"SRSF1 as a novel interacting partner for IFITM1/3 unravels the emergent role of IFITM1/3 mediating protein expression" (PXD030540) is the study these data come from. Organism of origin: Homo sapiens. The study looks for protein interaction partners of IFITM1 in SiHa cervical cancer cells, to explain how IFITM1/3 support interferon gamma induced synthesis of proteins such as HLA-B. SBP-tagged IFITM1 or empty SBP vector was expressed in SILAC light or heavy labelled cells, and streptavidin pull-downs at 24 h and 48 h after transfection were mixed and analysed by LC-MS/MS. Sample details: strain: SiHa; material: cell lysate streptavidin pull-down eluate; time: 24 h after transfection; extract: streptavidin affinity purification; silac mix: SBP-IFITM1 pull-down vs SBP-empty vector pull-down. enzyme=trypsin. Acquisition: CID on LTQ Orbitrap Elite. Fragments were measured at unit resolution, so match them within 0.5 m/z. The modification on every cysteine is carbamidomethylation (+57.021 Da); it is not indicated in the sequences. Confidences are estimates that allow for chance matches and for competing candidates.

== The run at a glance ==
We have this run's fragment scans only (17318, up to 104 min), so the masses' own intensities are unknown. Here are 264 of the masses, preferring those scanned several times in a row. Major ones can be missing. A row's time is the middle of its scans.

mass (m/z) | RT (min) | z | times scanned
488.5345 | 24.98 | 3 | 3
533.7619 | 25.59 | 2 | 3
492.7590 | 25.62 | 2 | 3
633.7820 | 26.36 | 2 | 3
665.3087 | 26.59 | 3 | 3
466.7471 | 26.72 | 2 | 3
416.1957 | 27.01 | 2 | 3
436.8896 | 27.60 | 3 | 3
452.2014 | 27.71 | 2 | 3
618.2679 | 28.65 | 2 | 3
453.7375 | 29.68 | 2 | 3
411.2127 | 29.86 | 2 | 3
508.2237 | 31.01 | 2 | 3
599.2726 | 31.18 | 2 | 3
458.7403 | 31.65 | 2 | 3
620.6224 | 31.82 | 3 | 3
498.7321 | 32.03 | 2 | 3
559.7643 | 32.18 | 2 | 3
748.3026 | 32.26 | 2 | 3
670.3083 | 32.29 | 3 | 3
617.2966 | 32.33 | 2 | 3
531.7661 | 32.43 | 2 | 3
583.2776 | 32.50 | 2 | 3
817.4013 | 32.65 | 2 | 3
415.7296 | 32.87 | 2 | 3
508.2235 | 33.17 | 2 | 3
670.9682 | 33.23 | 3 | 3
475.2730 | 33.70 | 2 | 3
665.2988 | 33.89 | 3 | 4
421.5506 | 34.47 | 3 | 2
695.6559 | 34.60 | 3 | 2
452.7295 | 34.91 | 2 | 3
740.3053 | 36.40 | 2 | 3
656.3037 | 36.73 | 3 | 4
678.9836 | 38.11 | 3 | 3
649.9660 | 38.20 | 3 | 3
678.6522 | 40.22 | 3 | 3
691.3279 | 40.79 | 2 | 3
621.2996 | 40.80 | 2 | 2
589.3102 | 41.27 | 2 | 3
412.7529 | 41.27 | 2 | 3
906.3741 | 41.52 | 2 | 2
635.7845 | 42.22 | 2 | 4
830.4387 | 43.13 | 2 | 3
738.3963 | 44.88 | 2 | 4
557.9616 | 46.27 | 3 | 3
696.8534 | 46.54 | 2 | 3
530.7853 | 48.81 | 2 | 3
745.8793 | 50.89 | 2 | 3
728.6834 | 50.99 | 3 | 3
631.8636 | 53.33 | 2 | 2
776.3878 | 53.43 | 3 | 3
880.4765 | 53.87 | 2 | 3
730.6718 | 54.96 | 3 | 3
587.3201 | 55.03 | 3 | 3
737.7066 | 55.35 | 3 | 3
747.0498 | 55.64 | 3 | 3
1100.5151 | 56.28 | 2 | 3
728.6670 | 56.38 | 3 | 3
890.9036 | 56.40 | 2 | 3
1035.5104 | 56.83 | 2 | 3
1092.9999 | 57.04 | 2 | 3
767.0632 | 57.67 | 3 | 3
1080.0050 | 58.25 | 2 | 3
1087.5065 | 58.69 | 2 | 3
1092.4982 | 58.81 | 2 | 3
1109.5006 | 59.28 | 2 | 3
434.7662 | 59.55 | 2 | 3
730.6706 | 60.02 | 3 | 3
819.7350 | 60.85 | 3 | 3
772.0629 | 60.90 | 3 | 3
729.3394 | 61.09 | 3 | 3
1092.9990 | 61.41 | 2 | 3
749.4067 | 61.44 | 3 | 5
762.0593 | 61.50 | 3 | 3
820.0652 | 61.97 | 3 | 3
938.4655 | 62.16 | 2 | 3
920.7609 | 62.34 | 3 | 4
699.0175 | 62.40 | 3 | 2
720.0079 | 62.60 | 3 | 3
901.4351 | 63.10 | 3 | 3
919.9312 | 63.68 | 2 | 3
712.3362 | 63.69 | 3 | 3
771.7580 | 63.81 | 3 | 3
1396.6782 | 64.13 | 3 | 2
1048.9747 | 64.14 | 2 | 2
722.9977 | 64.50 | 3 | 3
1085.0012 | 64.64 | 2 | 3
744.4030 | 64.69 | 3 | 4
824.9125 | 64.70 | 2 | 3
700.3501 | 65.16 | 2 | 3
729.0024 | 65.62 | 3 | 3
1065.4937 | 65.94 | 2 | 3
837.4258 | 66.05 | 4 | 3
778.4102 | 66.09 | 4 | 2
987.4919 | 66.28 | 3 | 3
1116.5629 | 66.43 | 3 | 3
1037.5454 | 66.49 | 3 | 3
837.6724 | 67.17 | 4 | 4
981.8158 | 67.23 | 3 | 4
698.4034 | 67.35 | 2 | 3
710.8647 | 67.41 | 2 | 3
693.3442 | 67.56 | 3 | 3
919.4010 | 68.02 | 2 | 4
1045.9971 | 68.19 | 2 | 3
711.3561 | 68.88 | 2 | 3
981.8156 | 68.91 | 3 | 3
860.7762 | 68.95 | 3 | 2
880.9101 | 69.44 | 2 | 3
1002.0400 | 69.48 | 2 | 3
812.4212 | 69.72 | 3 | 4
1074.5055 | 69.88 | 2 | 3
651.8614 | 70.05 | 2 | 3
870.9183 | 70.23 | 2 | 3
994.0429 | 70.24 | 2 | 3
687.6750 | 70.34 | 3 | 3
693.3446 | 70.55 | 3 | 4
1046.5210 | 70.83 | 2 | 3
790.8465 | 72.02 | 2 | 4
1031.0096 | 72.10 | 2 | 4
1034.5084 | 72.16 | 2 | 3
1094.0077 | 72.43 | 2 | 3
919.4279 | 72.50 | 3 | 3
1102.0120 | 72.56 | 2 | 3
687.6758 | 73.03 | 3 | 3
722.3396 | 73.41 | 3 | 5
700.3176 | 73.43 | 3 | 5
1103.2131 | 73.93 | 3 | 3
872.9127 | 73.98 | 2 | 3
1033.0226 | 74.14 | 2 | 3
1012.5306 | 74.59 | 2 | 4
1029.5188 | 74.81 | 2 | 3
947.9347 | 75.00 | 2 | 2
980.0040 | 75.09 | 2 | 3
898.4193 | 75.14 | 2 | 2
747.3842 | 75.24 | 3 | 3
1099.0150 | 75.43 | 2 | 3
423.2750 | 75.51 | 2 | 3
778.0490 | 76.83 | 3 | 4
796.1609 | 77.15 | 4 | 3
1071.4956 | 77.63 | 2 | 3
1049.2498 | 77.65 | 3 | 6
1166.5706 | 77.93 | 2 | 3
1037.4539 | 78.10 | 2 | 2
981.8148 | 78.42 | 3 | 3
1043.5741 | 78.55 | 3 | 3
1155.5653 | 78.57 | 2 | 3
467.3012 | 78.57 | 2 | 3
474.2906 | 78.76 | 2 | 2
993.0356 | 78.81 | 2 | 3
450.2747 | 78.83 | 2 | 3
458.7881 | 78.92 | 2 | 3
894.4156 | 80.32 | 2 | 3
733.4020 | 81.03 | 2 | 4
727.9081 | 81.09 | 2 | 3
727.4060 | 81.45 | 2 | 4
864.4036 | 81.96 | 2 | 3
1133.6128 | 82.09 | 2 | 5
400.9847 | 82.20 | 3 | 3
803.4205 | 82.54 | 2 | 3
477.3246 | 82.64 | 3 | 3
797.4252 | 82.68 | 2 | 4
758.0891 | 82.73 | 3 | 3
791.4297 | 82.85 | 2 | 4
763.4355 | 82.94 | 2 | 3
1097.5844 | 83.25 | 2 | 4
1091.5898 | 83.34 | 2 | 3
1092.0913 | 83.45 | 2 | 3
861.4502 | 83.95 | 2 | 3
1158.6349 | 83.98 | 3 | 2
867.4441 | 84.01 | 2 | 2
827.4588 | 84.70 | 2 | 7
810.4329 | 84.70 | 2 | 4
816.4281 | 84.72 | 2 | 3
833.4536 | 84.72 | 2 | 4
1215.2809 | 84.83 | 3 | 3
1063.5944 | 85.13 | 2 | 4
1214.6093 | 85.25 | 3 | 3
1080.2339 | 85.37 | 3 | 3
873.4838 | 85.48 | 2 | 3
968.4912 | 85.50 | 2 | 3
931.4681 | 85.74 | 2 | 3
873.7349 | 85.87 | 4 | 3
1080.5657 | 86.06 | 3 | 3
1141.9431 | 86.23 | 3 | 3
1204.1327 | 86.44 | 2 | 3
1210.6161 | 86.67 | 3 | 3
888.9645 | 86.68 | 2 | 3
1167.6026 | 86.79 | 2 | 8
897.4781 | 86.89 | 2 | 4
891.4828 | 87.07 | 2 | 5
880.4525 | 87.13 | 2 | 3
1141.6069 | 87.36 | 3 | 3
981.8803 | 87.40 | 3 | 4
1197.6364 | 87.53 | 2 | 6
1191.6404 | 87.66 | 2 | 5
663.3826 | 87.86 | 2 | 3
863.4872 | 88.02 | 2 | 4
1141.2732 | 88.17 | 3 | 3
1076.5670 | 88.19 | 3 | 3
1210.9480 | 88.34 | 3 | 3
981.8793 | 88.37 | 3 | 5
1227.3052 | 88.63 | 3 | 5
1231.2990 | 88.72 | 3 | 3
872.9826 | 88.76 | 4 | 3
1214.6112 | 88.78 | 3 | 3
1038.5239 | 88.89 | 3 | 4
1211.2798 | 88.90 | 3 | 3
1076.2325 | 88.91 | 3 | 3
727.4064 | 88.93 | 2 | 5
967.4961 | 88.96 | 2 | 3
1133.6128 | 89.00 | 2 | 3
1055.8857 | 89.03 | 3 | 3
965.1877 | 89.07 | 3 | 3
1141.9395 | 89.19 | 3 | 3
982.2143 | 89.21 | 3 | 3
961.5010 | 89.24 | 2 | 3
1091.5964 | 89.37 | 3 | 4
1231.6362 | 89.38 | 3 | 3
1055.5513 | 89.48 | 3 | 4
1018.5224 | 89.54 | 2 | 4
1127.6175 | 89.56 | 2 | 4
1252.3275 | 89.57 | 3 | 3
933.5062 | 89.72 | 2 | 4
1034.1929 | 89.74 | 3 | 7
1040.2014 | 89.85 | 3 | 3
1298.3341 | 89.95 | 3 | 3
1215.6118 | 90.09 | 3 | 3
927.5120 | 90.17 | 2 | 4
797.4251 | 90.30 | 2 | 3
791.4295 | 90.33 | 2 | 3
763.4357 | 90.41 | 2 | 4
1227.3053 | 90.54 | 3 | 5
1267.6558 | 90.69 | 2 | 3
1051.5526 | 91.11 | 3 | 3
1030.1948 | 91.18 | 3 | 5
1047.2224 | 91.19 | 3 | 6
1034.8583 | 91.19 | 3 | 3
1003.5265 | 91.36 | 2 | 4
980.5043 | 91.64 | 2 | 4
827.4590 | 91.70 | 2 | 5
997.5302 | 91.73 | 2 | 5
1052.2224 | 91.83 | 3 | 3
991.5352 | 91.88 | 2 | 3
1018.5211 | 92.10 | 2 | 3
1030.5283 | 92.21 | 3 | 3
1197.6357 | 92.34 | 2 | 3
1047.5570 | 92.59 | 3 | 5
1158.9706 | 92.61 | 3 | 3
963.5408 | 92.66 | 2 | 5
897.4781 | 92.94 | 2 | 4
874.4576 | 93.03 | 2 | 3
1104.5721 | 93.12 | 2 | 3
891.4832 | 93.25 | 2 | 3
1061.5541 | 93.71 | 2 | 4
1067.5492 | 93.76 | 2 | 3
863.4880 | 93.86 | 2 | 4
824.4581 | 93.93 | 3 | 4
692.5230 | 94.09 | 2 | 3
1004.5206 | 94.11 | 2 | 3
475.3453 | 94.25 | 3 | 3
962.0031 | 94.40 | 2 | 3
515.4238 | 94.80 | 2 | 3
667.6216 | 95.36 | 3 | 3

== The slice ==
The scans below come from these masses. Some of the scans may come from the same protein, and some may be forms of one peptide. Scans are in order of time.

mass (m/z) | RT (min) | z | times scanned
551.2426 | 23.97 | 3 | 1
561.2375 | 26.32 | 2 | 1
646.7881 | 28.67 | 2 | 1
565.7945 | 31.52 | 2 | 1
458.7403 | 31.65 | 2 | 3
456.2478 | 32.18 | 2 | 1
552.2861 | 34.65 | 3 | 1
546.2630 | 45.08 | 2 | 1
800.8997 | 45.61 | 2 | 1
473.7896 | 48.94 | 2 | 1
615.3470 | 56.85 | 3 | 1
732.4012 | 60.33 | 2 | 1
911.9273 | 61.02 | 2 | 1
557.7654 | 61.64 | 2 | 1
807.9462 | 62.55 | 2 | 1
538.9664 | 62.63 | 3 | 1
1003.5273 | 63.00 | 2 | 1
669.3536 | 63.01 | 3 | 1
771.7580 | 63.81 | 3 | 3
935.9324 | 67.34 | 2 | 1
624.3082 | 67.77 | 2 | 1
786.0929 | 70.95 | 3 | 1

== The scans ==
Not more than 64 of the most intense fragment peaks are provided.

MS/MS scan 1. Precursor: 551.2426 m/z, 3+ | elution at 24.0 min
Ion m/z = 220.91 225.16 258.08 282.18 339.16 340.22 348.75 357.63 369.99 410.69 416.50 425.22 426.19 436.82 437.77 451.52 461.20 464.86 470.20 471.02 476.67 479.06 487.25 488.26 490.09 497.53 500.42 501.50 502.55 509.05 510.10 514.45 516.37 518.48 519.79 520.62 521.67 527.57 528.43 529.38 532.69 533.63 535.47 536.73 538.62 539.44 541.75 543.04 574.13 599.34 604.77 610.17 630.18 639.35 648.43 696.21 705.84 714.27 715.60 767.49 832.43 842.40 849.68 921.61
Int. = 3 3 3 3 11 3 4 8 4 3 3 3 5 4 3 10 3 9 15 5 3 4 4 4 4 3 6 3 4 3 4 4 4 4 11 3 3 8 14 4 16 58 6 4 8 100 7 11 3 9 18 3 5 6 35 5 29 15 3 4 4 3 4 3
Call: ELNSNHDGADETSEK(+6) [0.99]
Protein: Isoform 2 of Protein SET (SET, Q01105-2)
Identified fragments: 225.16 [b2-H2O], 282.18 [y2], 339.16 [b3-H2O], 464.86 [y13-H2O^3+ or y13-NH3^3+], 470.20 [y4], 471.02 [y4 M+1], 599.34 [y5], 604.77 [y11^2+], 648.43 [y12^2+], 714.27 [y6], 842.40 [y8]

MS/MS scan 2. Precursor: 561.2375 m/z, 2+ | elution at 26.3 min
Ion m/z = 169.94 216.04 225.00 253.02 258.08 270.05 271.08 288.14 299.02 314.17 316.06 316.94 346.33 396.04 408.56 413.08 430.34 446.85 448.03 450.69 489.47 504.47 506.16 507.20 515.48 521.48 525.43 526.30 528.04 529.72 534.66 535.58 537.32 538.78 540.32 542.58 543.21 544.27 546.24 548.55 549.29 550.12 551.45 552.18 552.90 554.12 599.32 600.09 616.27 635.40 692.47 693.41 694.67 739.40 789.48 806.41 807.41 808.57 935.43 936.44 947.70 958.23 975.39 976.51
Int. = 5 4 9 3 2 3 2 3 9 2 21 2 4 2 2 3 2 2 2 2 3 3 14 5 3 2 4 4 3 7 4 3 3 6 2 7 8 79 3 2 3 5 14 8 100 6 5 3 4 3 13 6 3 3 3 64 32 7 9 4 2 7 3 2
Call: WENGECAQK [0.99]
Protein: Beta-lactoglobulin (LGB, P02754, Bos taurus), a common contaminant
Identified fragments: 288.14 [a2], 316.06 [b2], 346.33 [y3], 413.08 [b3-NH3], 430.34 [b3], 506.16 [y4], 507.20 [y4 M+1], 599.32 [b5-NH3], 616.27 [b5], 635.40 [y5], 692.47 [y6], 693.41 [y6 M+1], 806.41 [y7], 807.41 [y7 M+1], 935.43 [y8], 936.44 [y8 M+1], 975.39 [b8], 976.51 [b8 M+1]

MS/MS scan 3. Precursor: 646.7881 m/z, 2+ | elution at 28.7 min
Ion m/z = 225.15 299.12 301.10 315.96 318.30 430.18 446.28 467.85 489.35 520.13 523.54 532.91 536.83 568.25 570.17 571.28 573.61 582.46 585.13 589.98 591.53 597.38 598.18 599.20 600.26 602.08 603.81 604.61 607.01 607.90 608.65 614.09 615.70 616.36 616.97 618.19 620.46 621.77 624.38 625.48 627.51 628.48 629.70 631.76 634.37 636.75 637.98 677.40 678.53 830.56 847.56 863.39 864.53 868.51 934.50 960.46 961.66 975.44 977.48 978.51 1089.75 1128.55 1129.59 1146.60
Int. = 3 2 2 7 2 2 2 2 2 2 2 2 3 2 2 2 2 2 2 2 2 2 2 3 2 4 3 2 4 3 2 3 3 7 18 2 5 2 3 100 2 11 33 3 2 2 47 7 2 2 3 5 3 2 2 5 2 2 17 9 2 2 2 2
Against scan 2, this peptide measures about 171.10 Da heavier. Recurring here: scan 2's b5 and b8. Shifted by that mass: that scan's y4 to 677.40 (y5 here), y6 to 863.39 (y7 here), y7 to 977.48 (y8 here).
Call: WENGECAQK(carb)K [0.90]
Protein: Beta-lactoglobulin (LGB, P02754, Bos taurus), a common contaminant
Identified fragments: 318.30 [y2], 446.28 [y3], 489.35 [y8^2+], 598.18 [b5-H2O], 599.20 [b5-NH3], 616.36 [b5], 637.98 [precursor-H2O^2+], 677.40 [y5], 678.53 [y5 M+1], 863.39 [y7], 864.53 [y7 M+1], 960.46 [y8-NH3], 975.44 [b8], 977.48 [y8], 978.51 [y8 M+1], 1128.55 [b9-H2O]

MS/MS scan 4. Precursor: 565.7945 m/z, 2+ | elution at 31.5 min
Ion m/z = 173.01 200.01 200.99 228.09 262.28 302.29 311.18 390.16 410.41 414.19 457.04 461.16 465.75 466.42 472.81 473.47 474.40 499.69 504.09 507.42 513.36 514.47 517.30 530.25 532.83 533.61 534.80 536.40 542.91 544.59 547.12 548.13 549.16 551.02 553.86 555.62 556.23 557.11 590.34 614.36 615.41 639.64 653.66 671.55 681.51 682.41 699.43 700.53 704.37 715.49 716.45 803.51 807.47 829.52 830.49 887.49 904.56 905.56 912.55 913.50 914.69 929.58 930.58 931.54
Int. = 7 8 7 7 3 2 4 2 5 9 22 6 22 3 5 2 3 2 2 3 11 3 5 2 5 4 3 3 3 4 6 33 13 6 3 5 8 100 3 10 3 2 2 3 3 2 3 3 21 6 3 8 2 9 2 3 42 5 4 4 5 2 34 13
Call: SITNTTVCTK(+6) [0.99]
Protein: Splicing factor 1 (SF1, Q15637)
Identified fragments: 302.29 [b3], 414.19 [y3], 457.04 [y8-H2O^2+], 465.75 [y8^2+], 513.36 [y4], 514.47 [y4 M+1], 517.30 [b5], 557.11 [precursor-H2O^2+], 590.34 [a6], 614.36 [y5], 615.41 [y5 M+1], 699.43 [b7-H2O], 715.49 [y6], 716.45 [y6 M+1], 829.52 [y7], 830.49 [y7 M+1], 912.55 [y8-H2O], 930.58 [y8], 931.54 [y8 M+1]

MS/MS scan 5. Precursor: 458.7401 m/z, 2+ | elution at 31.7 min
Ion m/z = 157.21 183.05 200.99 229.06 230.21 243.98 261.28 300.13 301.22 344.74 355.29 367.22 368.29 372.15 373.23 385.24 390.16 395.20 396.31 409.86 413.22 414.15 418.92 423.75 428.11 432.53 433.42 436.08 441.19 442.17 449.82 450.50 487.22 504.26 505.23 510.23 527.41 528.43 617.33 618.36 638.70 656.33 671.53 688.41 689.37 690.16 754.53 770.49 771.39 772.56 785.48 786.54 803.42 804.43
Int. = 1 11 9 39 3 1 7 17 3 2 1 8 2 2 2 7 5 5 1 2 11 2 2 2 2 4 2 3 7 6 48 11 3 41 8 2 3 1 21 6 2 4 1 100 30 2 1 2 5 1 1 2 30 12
Call: IDALNENK [0.99]
Protein: Beta-lactoglobulin (LGB, P02754, Bos taurus), a common contaminant
Identified fragments: 200.99 [a2], 229.06 [b2], 261.28 [y2], 300.13 [b3], 385.24 [a4], 390.16 [y3], 395.20 [b4-H2O], 396.31 [b4-H2O M+1], 413.22 [b4], 414.15 [b4 M+1], 449.82 [precursor-H2O^2+], 450.50 [precursor-NH3^2+], 487.22 [y4-NH3], 504.26 [y4], 505.23 [y4 M+1], 527.41 [b5], 528.43 [b5 M+1], 617.33 [y5], 618.36 [y5 M+1], 656.33 [b6], 688.41 [y6], 689.37 [y6 M+1], 770.49 [b7], 803.42 [y7], 804.43 [y7 M+1]

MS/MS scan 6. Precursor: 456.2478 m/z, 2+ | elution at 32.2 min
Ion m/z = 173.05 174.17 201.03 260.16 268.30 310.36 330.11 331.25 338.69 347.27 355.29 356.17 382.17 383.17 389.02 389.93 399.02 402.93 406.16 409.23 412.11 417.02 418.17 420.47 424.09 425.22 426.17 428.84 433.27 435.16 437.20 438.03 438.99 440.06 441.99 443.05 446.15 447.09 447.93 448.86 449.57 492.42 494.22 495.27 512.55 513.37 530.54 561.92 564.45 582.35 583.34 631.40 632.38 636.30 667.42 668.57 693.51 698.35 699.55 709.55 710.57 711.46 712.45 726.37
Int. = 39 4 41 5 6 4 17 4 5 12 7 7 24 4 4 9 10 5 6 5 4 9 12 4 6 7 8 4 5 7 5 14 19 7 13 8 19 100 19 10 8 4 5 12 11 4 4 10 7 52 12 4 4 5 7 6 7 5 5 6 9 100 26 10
Call: SLESINSR(+6) [0.99]
Protein: Large ribosomal subunit protein eL30 (RPL30, P62888)
Identified fragments: 173.05 [a2], 201.03 [b2], 330.11 [b3], 347.27 [y6-H2O^2+], 382.17 [y3], 383.17 [y3 M+1], 417.02 [b4], 447.09 [precursor-H2O^2+], 495.27 [y4], 582.35 [y5], 583.34 [y5 M+1], 711.46 [y6], 712.45 [y6 M+1]

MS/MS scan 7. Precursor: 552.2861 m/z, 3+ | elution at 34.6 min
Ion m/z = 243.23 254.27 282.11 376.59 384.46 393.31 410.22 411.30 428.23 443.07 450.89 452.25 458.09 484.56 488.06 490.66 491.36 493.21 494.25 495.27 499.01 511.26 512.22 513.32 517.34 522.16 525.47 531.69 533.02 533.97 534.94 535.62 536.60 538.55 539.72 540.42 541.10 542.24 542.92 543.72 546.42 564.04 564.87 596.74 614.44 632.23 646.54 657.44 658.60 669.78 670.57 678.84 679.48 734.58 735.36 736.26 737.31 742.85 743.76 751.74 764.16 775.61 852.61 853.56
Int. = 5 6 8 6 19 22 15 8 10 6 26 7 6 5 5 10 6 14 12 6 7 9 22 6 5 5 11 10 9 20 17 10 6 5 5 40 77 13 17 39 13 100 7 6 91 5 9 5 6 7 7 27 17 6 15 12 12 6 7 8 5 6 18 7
Call: QGIETPEDQNDLR(+6)K(+6) [0.99]
Protein: Splicing factor 1 (SF1, Q15637)
Identified fragments: 282.11 [b3-NH3], 393.31 [y6^2+], 428.23 [y3 or b4], 450.89 [y7^2+], 490.66 [y12^3+ or b9-H2O^2+], 511.26 [b5-H2O], 512.22 [b5-NH3], 513.32 [b5-NH3 M+1], 546.42 [precursor-H2O^3+], 564.04 [y9^2+], 614.44 [y10^2+ or b11^2+], 657.44 [y5], 678.84 [y11^2+], 735.36 [y12^2+]

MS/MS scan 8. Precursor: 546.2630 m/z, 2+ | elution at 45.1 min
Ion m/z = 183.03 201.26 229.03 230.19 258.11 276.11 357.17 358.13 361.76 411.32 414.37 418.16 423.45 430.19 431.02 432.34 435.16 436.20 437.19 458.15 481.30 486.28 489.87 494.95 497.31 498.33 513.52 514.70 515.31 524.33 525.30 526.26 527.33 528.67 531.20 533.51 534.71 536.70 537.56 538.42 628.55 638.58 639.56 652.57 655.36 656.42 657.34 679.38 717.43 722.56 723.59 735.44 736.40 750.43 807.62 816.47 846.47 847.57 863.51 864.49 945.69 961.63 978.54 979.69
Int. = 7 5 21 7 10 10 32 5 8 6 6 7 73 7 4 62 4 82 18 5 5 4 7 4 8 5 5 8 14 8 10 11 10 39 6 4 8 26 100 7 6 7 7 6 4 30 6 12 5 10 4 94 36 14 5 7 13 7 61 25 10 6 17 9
Call: LDQWLCEK [0.98]
Protein: Alpha-lactalbumin (LALBA, P00711, Bos taurus), a common contaminant
Identified fragments: 201.26 [a2], 229.03 [b2], 258.11 [y2-H2O], 276.11 [y2], 357.17 [b3], 358.13 [b3 M+1], 418.16 [y3-H2O], 423.45 [y6-H2O^2+], 432.34 [y6^2+], 436.20 [y3], 437.19 [y3 M+1], 489.87 [y7^2+], 515.31 [a4], 525.30 [b4-H2O], 526.26 [b4-NH3], 537.56 [precursor-H2O^2+], 656.42 [b5], 657.34 [b5 M+1], 717.43 [y5-H2O], 735.44 [y5], 736.40 [y5 M+1], 816.47 [b6], 846.47 [y6-NH3], 847.57 [y6-NH3 M+1], 863.51 [y6], 864.49 [y6 M+1], 945.69 [b7], 978.54 [y7], 979.69 [y7 M+1]

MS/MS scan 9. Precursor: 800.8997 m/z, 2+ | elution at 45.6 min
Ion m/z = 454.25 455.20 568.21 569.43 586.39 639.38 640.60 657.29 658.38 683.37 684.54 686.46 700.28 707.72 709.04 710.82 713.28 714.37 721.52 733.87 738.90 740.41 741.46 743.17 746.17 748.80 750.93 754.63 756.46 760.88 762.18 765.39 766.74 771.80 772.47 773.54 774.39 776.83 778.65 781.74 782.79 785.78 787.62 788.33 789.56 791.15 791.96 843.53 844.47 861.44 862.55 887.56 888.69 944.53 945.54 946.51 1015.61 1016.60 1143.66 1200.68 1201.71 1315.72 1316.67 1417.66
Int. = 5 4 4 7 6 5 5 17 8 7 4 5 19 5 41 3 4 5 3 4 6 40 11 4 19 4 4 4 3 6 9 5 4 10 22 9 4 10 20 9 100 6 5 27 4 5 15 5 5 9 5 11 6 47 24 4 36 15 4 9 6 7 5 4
Call: AITDGQAGFGNDTLSK(+6) [0.99]
Protein: YTH domain-containing family protein 3 (YTHDF3, Q7Z739)
Identified fragments: 454.25 [y4], 569.43 [y5], 586.39 [b6], 639.38 [b7-H2O], 657.29 [b7], 683.37 [y6], 684.54 [y6 M+1], 686.46 [a8], 709.04 [y14^2+], 714.37 [b8], 740.41 [y7], 741.46 [y7 M+1], 765.39 [y15^2+], 791.96 [precursor-H2O^2+], 843.53 [b9-H2O], 861.44 [b9], 862.55 [b9 M+1], 887.56 [y8], 888.69 [y8 M+1], 944.53 [y9], 945.54 [y9 M+1], 1015.61 [y10], 1016.60 [y10 M+1], 1143.66 [y11], 1200.68 [y12], 1201.71 [y12 M+1], 1315.72 [y13], 1316.67 [y13 M+1]

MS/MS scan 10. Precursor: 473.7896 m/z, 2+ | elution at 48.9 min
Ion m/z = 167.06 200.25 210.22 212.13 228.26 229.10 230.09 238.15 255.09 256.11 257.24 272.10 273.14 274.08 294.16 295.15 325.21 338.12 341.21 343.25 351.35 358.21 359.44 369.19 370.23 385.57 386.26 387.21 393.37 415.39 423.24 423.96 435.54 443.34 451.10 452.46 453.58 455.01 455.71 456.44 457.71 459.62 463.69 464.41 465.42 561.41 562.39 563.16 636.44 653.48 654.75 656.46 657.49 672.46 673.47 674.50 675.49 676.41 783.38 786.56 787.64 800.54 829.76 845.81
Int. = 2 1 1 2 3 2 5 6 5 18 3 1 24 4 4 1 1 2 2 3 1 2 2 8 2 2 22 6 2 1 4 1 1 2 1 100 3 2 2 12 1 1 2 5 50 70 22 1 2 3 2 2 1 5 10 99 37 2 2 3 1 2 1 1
Call: TK(carb)IPAVFK [0.90]
Protein: Beta-lactoglobulin (LGB, P02754, Bos taurus), a common contaminant
Identified fragments: 256.11 [b2-NH3], 273.14 [b2], 294.16 [y2], 369.19 [b3-NH3], 370.23 [b3-NH3 M+1], 386.26 [b3], 387.21 [b3 M+1], 393.37 [y3], 423.24 [y7^2+], 464.41 [y4], 561.41 [y5], 562.39 [y5 M+1], 653.48 [b6], 674.50 [y6], 675.49 [y6 M+1], 800.54 [b7]

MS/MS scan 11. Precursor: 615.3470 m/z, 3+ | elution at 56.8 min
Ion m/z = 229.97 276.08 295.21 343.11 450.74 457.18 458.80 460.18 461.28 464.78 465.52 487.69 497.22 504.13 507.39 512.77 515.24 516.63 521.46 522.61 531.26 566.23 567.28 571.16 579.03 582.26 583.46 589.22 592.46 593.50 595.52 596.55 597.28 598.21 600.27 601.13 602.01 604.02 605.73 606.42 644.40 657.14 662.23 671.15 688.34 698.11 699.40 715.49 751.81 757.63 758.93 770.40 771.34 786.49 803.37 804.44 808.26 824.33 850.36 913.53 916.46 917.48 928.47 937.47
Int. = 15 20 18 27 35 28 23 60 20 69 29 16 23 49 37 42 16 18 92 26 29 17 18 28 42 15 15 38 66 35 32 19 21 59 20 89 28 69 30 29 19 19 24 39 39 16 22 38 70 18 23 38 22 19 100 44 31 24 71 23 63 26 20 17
Call: TKIPAVFK(carb)IDALNENK [0.35]; or other [0.65]
Protein: Beta-lactoglobulin (LGB, P02754, Bos taurus), a common contaminant, if the peptide is right
Identified fragments: 229.97 [b2], 343.11 [b3], 458.80 [y8^2+], 464.78 [b8^2+], 504.13 [y4], 521.46 [b9^2+], 579.03 [b10^2+], 600.27 [y5-NH3], 671.15 [b12^2+], 688.34 [y6], 751.81 [y13^2+], 757.63 [b7], 803.37 [y7], 804.44 [y7 M+1], 808.26 [y14^2+], 916.46 [y8], 917.48 [y8 M+1], 928.47 [b8]

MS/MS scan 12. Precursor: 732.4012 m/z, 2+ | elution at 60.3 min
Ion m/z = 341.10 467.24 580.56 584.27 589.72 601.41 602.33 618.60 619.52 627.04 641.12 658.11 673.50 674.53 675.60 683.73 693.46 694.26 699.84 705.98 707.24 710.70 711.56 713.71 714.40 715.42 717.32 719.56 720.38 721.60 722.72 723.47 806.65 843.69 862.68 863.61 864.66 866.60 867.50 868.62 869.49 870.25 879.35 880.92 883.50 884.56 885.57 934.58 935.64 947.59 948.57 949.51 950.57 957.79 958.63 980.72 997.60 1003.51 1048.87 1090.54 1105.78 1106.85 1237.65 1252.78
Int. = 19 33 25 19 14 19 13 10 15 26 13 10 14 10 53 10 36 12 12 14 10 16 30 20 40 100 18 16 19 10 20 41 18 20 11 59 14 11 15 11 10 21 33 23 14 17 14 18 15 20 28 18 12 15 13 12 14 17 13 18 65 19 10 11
Call: NPFGNAGLLLGEAGK(+6) [0.99]
Protein: Very long-chain specific acyl-CoA dehydrogenase, mitochondrial (ACADVL, P49748)
Identified fragments: 341.10 [b3-H2O], 467.24 [y5], 580.56 [y6], 584.27 [b6-NH3], 601.41 [b6], 627.04 [y13^2+], 675.60 [y14^2+], 693.46 [y7], 723.47 [precursor-H2O^2+], 806.65 [y8], 863.61 [y9], 864.66 [y9 M+1], 866.60 [b9-H2O], 867.50 [b9-NH3], 868.62 [b9-NH3 M+1], 884.56 [b9], 934.58 [y10], 997.60 [b10], 1048.87 [y11], 1105.78 [y12], 1106.85 [y12 M+1], 1237.65 [b13-NH3], 1252.78 [y13]

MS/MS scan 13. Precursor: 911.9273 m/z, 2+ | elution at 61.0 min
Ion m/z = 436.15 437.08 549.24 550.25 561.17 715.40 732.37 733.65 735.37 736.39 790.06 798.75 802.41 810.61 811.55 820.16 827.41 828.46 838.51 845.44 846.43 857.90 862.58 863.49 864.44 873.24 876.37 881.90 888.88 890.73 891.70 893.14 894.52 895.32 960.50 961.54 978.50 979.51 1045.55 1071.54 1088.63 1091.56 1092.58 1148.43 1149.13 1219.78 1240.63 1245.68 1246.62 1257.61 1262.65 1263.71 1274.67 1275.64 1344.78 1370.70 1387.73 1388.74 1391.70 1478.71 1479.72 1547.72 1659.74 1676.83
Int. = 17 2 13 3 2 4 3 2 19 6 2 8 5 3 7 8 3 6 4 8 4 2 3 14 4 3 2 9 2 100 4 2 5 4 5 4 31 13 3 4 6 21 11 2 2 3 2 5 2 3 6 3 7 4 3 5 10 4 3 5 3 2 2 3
Relative to scan 8, the neutral mass is about 731.33 Da heavier. Shared peaks include that scan's y3, y5, y6 and y7. Moved by the same mass: scan 8's b3 to 1088.63 (b9 here), b5 to 1387.73 (b11 here), b6 to 1547.72 (b12 here), b7 to 1676.83 (b13 here).
Call: ALCSEK(carb)LDQWLCEK [0.90]
Protein: Alpha-lactalbumin (LALBA, P00711, Bos taurus), a common contaminant
Identified fragments: 436.15 [y3], 437.08 [y3 M+1], 549.24 [y4], 550.25 [y4 M+1], 561.17 [b5], 715.40 [b6-NH3], 732.37 [b6], 735.37 [y5], 736.39 [y5 M+1], 820.16 [y12^2+], 827.41 [b7-H2O], 828.46 [b7-NH3], 863.49 [y6], 864.44 [y6 M+1], 978.50 [y7], 979.51 [y7 M+1], 1071.54 [b9-NH3], 1088.63 [b9], 1091.56 [y8], 1092.58 [y8 M+1], 1245.68 [y9-NH3], 1257.61 [b10-NH3], 1262.65 [y9], 1263.71 [y9 M+1], 1274.67 [b10], 1275.64 [b10 M+1], 1370.70 [b11-NH3], 1387.73 [b11], 1388.74 [b11 M+1], 1391.70 [y10], 1478.71 [y11], 1479.72 [y11 M+1], 1547.72 [b12], 1659.74 [b13-NH3], 1676.83 [b13]

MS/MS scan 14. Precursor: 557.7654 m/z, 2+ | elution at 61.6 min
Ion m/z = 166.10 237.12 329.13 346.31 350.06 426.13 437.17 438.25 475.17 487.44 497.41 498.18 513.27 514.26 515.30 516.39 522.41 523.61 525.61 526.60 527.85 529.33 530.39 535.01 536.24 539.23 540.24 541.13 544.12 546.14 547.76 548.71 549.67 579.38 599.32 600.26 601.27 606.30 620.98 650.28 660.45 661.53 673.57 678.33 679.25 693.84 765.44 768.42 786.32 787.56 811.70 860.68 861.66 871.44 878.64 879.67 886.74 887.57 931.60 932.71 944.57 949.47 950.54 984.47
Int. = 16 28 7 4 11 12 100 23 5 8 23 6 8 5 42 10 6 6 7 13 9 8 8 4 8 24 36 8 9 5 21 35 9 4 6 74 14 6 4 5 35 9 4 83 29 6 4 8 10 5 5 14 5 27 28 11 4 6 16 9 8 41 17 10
Call: VAGTWYSLAM(ox) [0.99]
Protein: Beta-lactoglobulin (LGB, P02754, Bos taurus), a common contaminant
Identified fragments: 166.10 [y1], 237.12 [y2], 329.13 [b4], 350.06 [y3], 437.17 [y4], 438.25 [y4 M+1], 515.30 [b5], 516.39 [b5 M+1], 548.71 [precursor-H2O^2+], 600.26 [y5], 601.27 [y5 M+1], 650.28 [a6], 678.33 [b6], 679.25 [b6 M+1], 765.44 [b7], 786.32 [y6], 949.47 [b9], 950.54 [b9 M+1]

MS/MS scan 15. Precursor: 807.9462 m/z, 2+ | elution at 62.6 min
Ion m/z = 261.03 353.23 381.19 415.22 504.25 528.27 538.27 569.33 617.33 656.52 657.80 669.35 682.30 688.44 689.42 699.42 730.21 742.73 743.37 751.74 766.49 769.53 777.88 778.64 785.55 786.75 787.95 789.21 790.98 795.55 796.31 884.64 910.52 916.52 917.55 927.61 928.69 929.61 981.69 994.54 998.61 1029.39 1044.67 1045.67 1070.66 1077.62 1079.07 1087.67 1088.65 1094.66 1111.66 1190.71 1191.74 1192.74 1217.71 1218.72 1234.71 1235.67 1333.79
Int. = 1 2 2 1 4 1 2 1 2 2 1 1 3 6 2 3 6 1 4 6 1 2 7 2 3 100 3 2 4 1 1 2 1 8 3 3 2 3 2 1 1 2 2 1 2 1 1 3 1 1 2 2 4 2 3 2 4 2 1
Relative to scan 5, this peptide measures about 698.41 Da heavier. Recurring here: scan 5's y4 and y6. Shifted by that mass: scan 5's b2 to 927.61 (b8 here), b3 to 998.61 (b9 here), b4 to 1111.66 (b10 here).
Call: IPAVFK(carb)IDALNENK [0.90]
Protein: Beta-lactoglobulin (LGB, P02754, Bos taurus), a common contaminant
Identified fragments: 504.25 [y4], 688.44 [y6], 689.42 [y6 M+1], 699.42 [b6], 785.55 [y7-H2O], 916.52 [y8], 917.55 [y8 M+1], 927.61 [b8], 998.61 [b9], 1087.67 [y9], 1088.65 [y9 M+1], 1111.66 [b10], 1217.71 [y10-NH3], 1218.72 [y10-NH3 M+1], 1234.71 [y10], 1235.67 [y10 M+1]

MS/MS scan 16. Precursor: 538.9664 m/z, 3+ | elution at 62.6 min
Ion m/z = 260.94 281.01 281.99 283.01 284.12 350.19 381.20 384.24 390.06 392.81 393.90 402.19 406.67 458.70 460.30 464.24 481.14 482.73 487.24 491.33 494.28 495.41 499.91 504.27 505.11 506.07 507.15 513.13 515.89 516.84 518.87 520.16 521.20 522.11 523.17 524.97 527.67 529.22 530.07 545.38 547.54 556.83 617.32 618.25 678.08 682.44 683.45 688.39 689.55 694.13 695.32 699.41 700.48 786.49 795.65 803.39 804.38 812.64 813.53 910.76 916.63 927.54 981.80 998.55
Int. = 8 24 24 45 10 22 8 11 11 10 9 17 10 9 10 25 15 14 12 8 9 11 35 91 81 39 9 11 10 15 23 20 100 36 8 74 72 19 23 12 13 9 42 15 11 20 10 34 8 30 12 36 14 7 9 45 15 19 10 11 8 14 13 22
Same neutral mass as scan 15, in a different charge state and at about the same time. The peaks in common include that scan's b6, b8, b9, y4 and y6.
Call: IPAVFK(carb)IDALNENK [0.90]
Protein: Beta-lactoglobulin (LGB, P02754, Bos taurus), a common contaminant
Identified fragments: 350.19 [b6^2+], 381.20 [b4], 390.06 [y3], 402.19 [y7^2+], 458.70 [y8^2+], 464.24 [b8^2+], 487.24 [y4-NH3], 499.91 [b9^2+], 504.27 [y4], 556.83 [b10^2+], 617.32 [y5], 618.25 [y5 M+1], 678.08 [b12^2+], 682.44 [b6-NH3], 683.45 [b6-NH3 M+1], 688.39 [y6], 689.55 [y6 M+1], 699.41 [b6], 700.48 [b6 M+1], 786.49 [y7-NH3], 803.39 [y7], 804.38 [y7 M+1], 927.54 [b8], 998.55 [b9]

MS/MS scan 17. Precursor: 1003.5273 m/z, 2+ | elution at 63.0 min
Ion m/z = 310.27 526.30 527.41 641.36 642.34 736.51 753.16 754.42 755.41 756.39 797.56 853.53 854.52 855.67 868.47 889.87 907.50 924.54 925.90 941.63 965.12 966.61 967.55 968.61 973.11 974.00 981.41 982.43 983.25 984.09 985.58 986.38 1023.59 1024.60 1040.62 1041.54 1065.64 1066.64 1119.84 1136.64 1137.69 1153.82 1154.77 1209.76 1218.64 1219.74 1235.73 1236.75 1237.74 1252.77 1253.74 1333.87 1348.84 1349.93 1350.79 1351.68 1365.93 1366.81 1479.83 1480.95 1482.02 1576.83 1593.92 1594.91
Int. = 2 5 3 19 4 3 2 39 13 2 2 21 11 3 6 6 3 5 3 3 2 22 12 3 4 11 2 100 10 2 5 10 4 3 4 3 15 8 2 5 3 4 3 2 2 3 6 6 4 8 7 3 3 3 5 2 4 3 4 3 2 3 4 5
Relative to scan 5, the neutral mass is about 1089.57 Da heavier. Moved by the same mass: scan 5's y2 to 1350.79 (y11 here), y3 to 1479.83 (y12 here), y4 to 1593.92 (y13 here).
Call: IDALNENK(carb)VLVLDTDYK [0.90]
Protein: Beta-lactoglobulin (LGB, P02754, Bos taurus), a common contaminant
Identified fragments: 310.27 [y2], 526.30 [y4], 641.36 [y5], 642.34 [y5 M+1], 736.51 [y6-H2O], 754.42 [y6], 755.41 [y6 M+1], 797.56 [y13^2+], 853.53 [y7], 854.52 [y7 M+1], 924.54 [b8-NH3], 941.63 [b8], 966.61 [y8], 967.55 [y8 M+1], 1023.59 [b9-NH3], 1024.60 [b9-NH3 M+1], 1040.62 [b9], 1041.54 [b9 M+1], 1065.64 [y9], 1066.64 [y9 M+1], 1136.64 [b10-NH3], 1137.69 [b10-NH3 M+1], 1153.82 [b10], 1154.77 [b10 M+1], 1218.64 [y10-H2O], 1219.74 [y10-NH3], 1235.73 [b11-NH3], 1252.77 [b11], 1253.74 [b11 M+1], 1348.84 [b12-NH3], 1350.79 [y11], 1351.68 [y11 M+1], 1365.93 [b12], 1366.81 [b12 M+1], 1479.83 [y12], 1576.83 [y13-NH3], 1593.92 [y13], 1594.91 [y13 M+1]

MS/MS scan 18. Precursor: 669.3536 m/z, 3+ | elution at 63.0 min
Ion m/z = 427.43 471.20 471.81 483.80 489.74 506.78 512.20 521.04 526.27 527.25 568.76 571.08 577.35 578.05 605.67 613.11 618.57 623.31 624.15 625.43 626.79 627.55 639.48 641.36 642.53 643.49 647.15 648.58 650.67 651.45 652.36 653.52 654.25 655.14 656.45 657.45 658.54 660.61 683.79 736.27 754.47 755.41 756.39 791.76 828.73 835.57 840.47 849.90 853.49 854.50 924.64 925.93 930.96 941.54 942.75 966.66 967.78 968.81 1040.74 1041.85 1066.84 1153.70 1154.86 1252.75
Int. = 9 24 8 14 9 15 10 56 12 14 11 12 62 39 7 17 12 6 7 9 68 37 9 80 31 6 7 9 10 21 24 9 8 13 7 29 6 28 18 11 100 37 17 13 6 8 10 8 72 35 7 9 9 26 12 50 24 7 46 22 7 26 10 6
The same neutral mass as scan 17, in a different charge state and at about the same time. Shared peaks include that scan's b9, b10, b11, y4, y5, y6, y7 and y8.
Call: IDALNENK(carb)VLVLDTDYK [0.90]
Protein: Beta-lactoglobulin (LGB, P02754, Bos taurus), a common contaminant
Identified fragments: 427.43 [y7^2+], 471.20 [b8^2+], 483.80 [y8^2+], 521.04 [b9^2+], 526.27 [y4], 527.25 [b5], 577.35 [b10^2+], 623.31 [y5-H2O], 626.79 [b11^2+], 641.36 [y5], 642.53 [y5 M+1], 656.45 [b6], 683.79 [b12^2+], 754.47 [y6], 755.41 [y6 M+1], 791.76 [b14^2+], 853.49 [y7], 854.50 [y7 M+1], 941.54 [b8], 966.66 [y8], 967.78 [y8 M+1], 1040.74 [b9], 1041.85 [b9 M+1], 1153.70 [b10], 1154.86 [b10 M+1], 1252.75 [b11]

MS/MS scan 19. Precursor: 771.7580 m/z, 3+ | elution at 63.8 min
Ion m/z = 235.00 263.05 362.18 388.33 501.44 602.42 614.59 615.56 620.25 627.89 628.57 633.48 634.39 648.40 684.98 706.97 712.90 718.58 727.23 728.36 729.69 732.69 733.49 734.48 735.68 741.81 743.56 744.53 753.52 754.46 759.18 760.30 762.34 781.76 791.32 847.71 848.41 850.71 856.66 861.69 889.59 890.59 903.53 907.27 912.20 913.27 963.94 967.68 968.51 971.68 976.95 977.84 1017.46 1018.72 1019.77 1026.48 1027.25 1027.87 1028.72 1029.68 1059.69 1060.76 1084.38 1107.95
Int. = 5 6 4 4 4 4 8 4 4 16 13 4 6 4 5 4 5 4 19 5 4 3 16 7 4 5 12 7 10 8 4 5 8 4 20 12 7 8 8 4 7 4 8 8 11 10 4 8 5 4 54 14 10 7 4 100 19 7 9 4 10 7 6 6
Call: VYVEELKPTPEGDLEILLQK [0.99]
Protein: Beta-lactoglobulin (LGB, P02754, Bos taurus), a common contaminant
Identified fragments: 388.33 [y3], 501.44 [y4], 602.42 [b5-H2O], 614.59 [y5], 615.56 [y5 M+1], 627.89 [y11^2+], 727.23 [y13^2+], 733.49 [b6], 734.48 [b6 M+1], 743.56 [y6], 744.53 [y6 M+1], 791.32 [y14^2+], 847.71 [y15^2+], 850.71 [b15^2+], 856.66 [y7], 861.69 [b7], 912.20 [y16^2+], 971.68 [y8], 976.95 [y17^2+], 1026.48 [y18^2+], 1028.72 [y9], 1029.68 [y9 M+1], 1059.69 [b9], 1060.76 [b9 M+1], 1084.38 [b19^2+], 1107.95 [y19^2+]

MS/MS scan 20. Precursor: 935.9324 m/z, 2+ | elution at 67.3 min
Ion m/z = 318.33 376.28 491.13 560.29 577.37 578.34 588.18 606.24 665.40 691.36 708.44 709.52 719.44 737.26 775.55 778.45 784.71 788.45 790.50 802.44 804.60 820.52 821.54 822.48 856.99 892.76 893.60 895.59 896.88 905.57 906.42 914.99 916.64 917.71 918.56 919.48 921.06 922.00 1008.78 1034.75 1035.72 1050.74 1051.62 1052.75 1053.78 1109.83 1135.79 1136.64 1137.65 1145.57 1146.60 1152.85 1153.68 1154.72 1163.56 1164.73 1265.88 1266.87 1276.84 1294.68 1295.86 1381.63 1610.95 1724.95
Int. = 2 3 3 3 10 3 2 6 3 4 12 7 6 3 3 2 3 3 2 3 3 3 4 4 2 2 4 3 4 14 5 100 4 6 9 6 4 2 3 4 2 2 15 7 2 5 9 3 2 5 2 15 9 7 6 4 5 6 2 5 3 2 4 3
Call: FLDDDLTDDIMCVK(carb)K [0.90]
Protein: Alpha-lactalbumin (LALBA, P00711, Bos taurus), a common contaminant
Identified fragments: 318.33 [y2], 376.28 [b3], 560.29 [y4-NH3], 577.37 [y4], 606.24 [b5], 708.44 [y5], 709.52 [y5 M+1], 719.44 [b6], 802.44 [b7-H2O], 804.60 [y6-NH3], 820.52 [b7], 821.54 [y6], 918.56 [y7-H2O], 1051.62 [y8], 1052.75 [y8 M+1], 1145.57 [b10-H2O], 1146.60 [b10-H2O M+1], 1152.85 [y9], 1153.68 [y9 M+1], 1163.56 [b10], 1164.73 [b10 M+1], 1294.68 [b11], 1295.86 [b11 M+1], 1724.95 [b14]

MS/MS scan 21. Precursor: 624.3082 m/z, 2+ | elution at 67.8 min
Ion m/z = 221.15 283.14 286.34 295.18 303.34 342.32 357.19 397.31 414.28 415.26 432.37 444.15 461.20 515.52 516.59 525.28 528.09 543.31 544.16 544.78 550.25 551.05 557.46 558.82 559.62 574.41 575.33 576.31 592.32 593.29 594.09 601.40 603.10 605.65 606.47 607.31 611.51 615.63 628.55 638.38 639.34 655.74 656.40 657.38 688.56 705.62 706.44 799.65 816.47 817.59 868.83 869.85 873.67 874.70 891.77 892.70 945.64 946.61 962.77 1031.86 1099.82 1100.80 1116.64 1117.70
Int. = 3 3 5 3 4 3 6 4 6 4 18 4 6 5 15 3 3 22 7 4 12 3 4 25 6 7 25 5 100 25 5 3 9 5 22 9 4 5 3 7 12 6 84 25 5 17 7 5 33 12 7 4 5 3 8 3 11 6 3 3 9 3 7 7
Against scan 8, the neutral mass is about 156.09 Da heavier. Shared peaks include scan 8's b3, b5, b6 and b7. Moved by the same mass: that scan's y2 to 432.37 (y3 here), y3 to 592.32 (y4 here), y5 to 891.77 (y6 here).
Call: LDQWLCEK(carb)L [0.90]
Protein: Alpha-lactalbumin (LALBA, P00711, Bos taurus), a common contaminant
Identified fragments: 286.34 [y2-NH3], 303.34 [y2], 357.19 [b3], 414.28 [y3-H2O], 432.37 [y3], 525.28 [b4-H2O], 543.31 [b4], 544.16 [b4 M+1], 558.82 [b8^2+ or y8-H2O^2+], 574.41 [y4-H2O], 575.33 [y4-NH3], 576.31 [y4-NH3 M+1], 592.32 [y4], 593.29 [y4 M+1], 638.38 [b5-H2O], 639.34 [b5-NH3], 656.40 [b5], 657.38 [b5 M+1], 705.62 [y5], 706.44 [y5 M+1], 816.47 [b6], 817.59 [b6 M+1], 873.67 [y6-H2O], 874.70 [y6-H2O M+1], 891.77 [y6], 892.70 [y6 M+1], 945.64 [b7], 946.61 [b7 M+1]

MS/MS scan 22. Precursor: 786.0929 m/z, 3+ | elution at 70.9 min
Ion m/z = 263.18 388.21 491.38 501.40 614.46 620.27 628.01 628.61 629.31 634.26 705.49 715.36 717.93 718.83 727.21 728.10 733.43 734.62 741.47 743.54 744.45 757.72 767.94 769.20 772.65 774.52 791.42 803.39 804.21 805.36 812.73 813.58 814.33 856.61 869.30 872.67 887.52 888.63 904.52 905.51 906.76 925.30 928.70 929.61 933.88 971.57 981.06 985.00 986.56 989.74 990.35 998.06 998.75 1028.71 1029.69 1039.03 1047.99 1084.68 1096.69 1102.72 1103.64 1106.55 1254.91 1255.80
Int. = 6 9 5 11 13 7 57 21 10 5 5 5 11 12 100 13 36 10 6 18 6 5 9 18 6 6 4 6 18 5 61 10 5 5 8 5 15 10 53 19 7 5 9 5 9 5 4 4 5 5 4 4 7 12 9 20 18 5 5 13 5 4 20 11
Relative to scan 19, the neutral mass is about 43.00 Da heavier. The peaks in common include scan 19's y4, y5, y6, y7, y8, y9, y11^2+ and y13^2+. Moved by the same mass, divided by the ion's charge: scan 19's b7 to 904.52, b9 to 1102.72, y14^2+ to 812.73, y15^2+ to 869.30, y16^2+ to 933.88.
Call: VYVEELK(carb)PTPEGDLEILLQK [0.90]
Protein: Beta-lactoglobulin (LGB, P02754, Bos taurus), a common contaminant
Identified fragments: 263.18 [b2], 388.21 [y3], 491.38 [b4], 501.40 [y4], 614.46 [y5], 620.27 [b5], 628.01 [y11^2+], 705.49 [a6], 715.36 [b6-H2O], 717.93 [y13-H2O^2+], 727.21 [y13^2+], 733.43 [b6], 734.62 [b6 M+1], 743.54 [y6], 744.45 [y6 M+1], 812.73 [y14^2+], 856.61 [y7], 869.30 [y15^2+], 887.52 [b7-NH3], 888.63 [b7-NH3 M+1], 904.52 [b7], 905.51 [b7 M+1], 928.70 [b16^2+], 933.88 [y16^2+], 971.57 [y8], 985.00 [b17^2+], 998.06 [y17^2+], 1028.71 [y9], 1029.69 [y9 M+1], 1047.99 [y18^2+], 1084.68 [b9-H2O], 1096.69 [b19-H2O^2+], 1102.72 [b9], 1103.64 [b9 M+1]

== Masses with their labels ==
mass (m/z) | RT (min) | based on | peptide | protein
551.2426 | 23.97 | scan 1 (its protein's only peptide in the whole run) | ELNSNHDGADETSEK(+6) | SET (rests on one peptide)
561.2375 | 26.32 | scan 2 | WENGECAQK | LGB of Bos taurus, a contaminant
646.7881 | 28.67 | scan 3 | WENGECAQK(carb)K | LGB of Bos taurus, a contaminant
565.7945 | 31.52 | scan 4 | SITNTTVCTK(+6) | SF1
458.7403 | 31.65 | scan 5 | IDALNENK | LGB of Bos taurus, a contaminant
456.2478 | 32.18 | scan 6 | SLESINSR(+6) | RPL30
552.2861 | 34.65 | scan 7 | QGIETPEDQNDLR(+6)K(+6) | SF1
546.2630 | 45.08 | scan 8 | LDQWLCEK | LALBA of Bos taurus, a contaminant
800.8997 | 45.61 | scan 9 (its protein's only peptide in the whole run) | AITDGQAGFGNDTLSK(+6) | YTHDF3 (rests on one peptide)
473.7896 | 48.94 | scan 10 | TK(carb)IPAVFK | LGB of Bos taurus, a contaminant
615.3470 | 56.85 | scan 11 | TKIPAVFK(carb)IDALNENK (only a guess) | LGB of Bos taurus, a contaminant, if the peptide is right
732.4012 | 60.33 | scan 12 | NPFGNAGLLLGEAGK(+6) | ACADVL
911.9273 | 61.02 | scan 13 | ALCSEK(carb)LDQWLCEK | LALBA of Bos taurus, a contaminant
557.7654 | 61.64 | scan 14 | VAGTWYSLAM(ox) | LGB of Bos taurus, a contaminant
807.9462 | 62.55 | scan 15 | IPAVFK(carb)IDALNENK | LGB of Bos taurus, a contaminant
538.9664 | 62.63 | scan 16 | IPAVFK(carb)IDALNENK | LGB of Bos taurus, a contaminant
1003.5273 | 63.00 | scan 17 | IDALNENK(carb)VLVLDTDYK | LGB of Bos taurus, a contaminant
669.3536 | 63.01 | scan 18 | IDALNENK(carb)VLVLDTDYK | LGB of Bos taurus, a contaminant
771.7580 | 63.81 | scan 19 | VYVEELKPTPEGDLEILLQK | LGB of Bos taurus, a contaminant
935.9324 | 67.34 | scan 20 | FLDDDLTDDIMCVK(carb)K | LALBA of Bos taurus, a contaminant
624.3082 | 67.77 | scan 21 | LDQWLCEK(carb)L | LALBA of Bos taurus, a contaminant
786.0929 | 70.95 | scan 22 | VYVEELK(carb)PTPEGDLEILLQK | LGB of Bos taurus, a contaminant

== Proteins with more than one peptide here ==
- Scans 2, 3, 5, 10, 14, 15, 16, 17, 18, 19 and 22: 8 peptides of Beta-lactoglobulin (LGB, P02754, Bos taurus), a common contaminant. These scans cover residues 31-40, 57-86 and 92-116 of its 178 residues. Scan 11 may belong here too.
- Scans 4 and 7: 2 peptides of Splicing factor 1 (SF1, Q15637). These scans cover residues 228-241 and 272-281 of its 639 residues.
- Scans 8, 13, 20 and 21: 4 peptides of Alpha-lactalbumin (LALBA, P00711, Bos taurus), a common contaminant. These scans cover residues 99-113 and 128-142 of its 142 residues.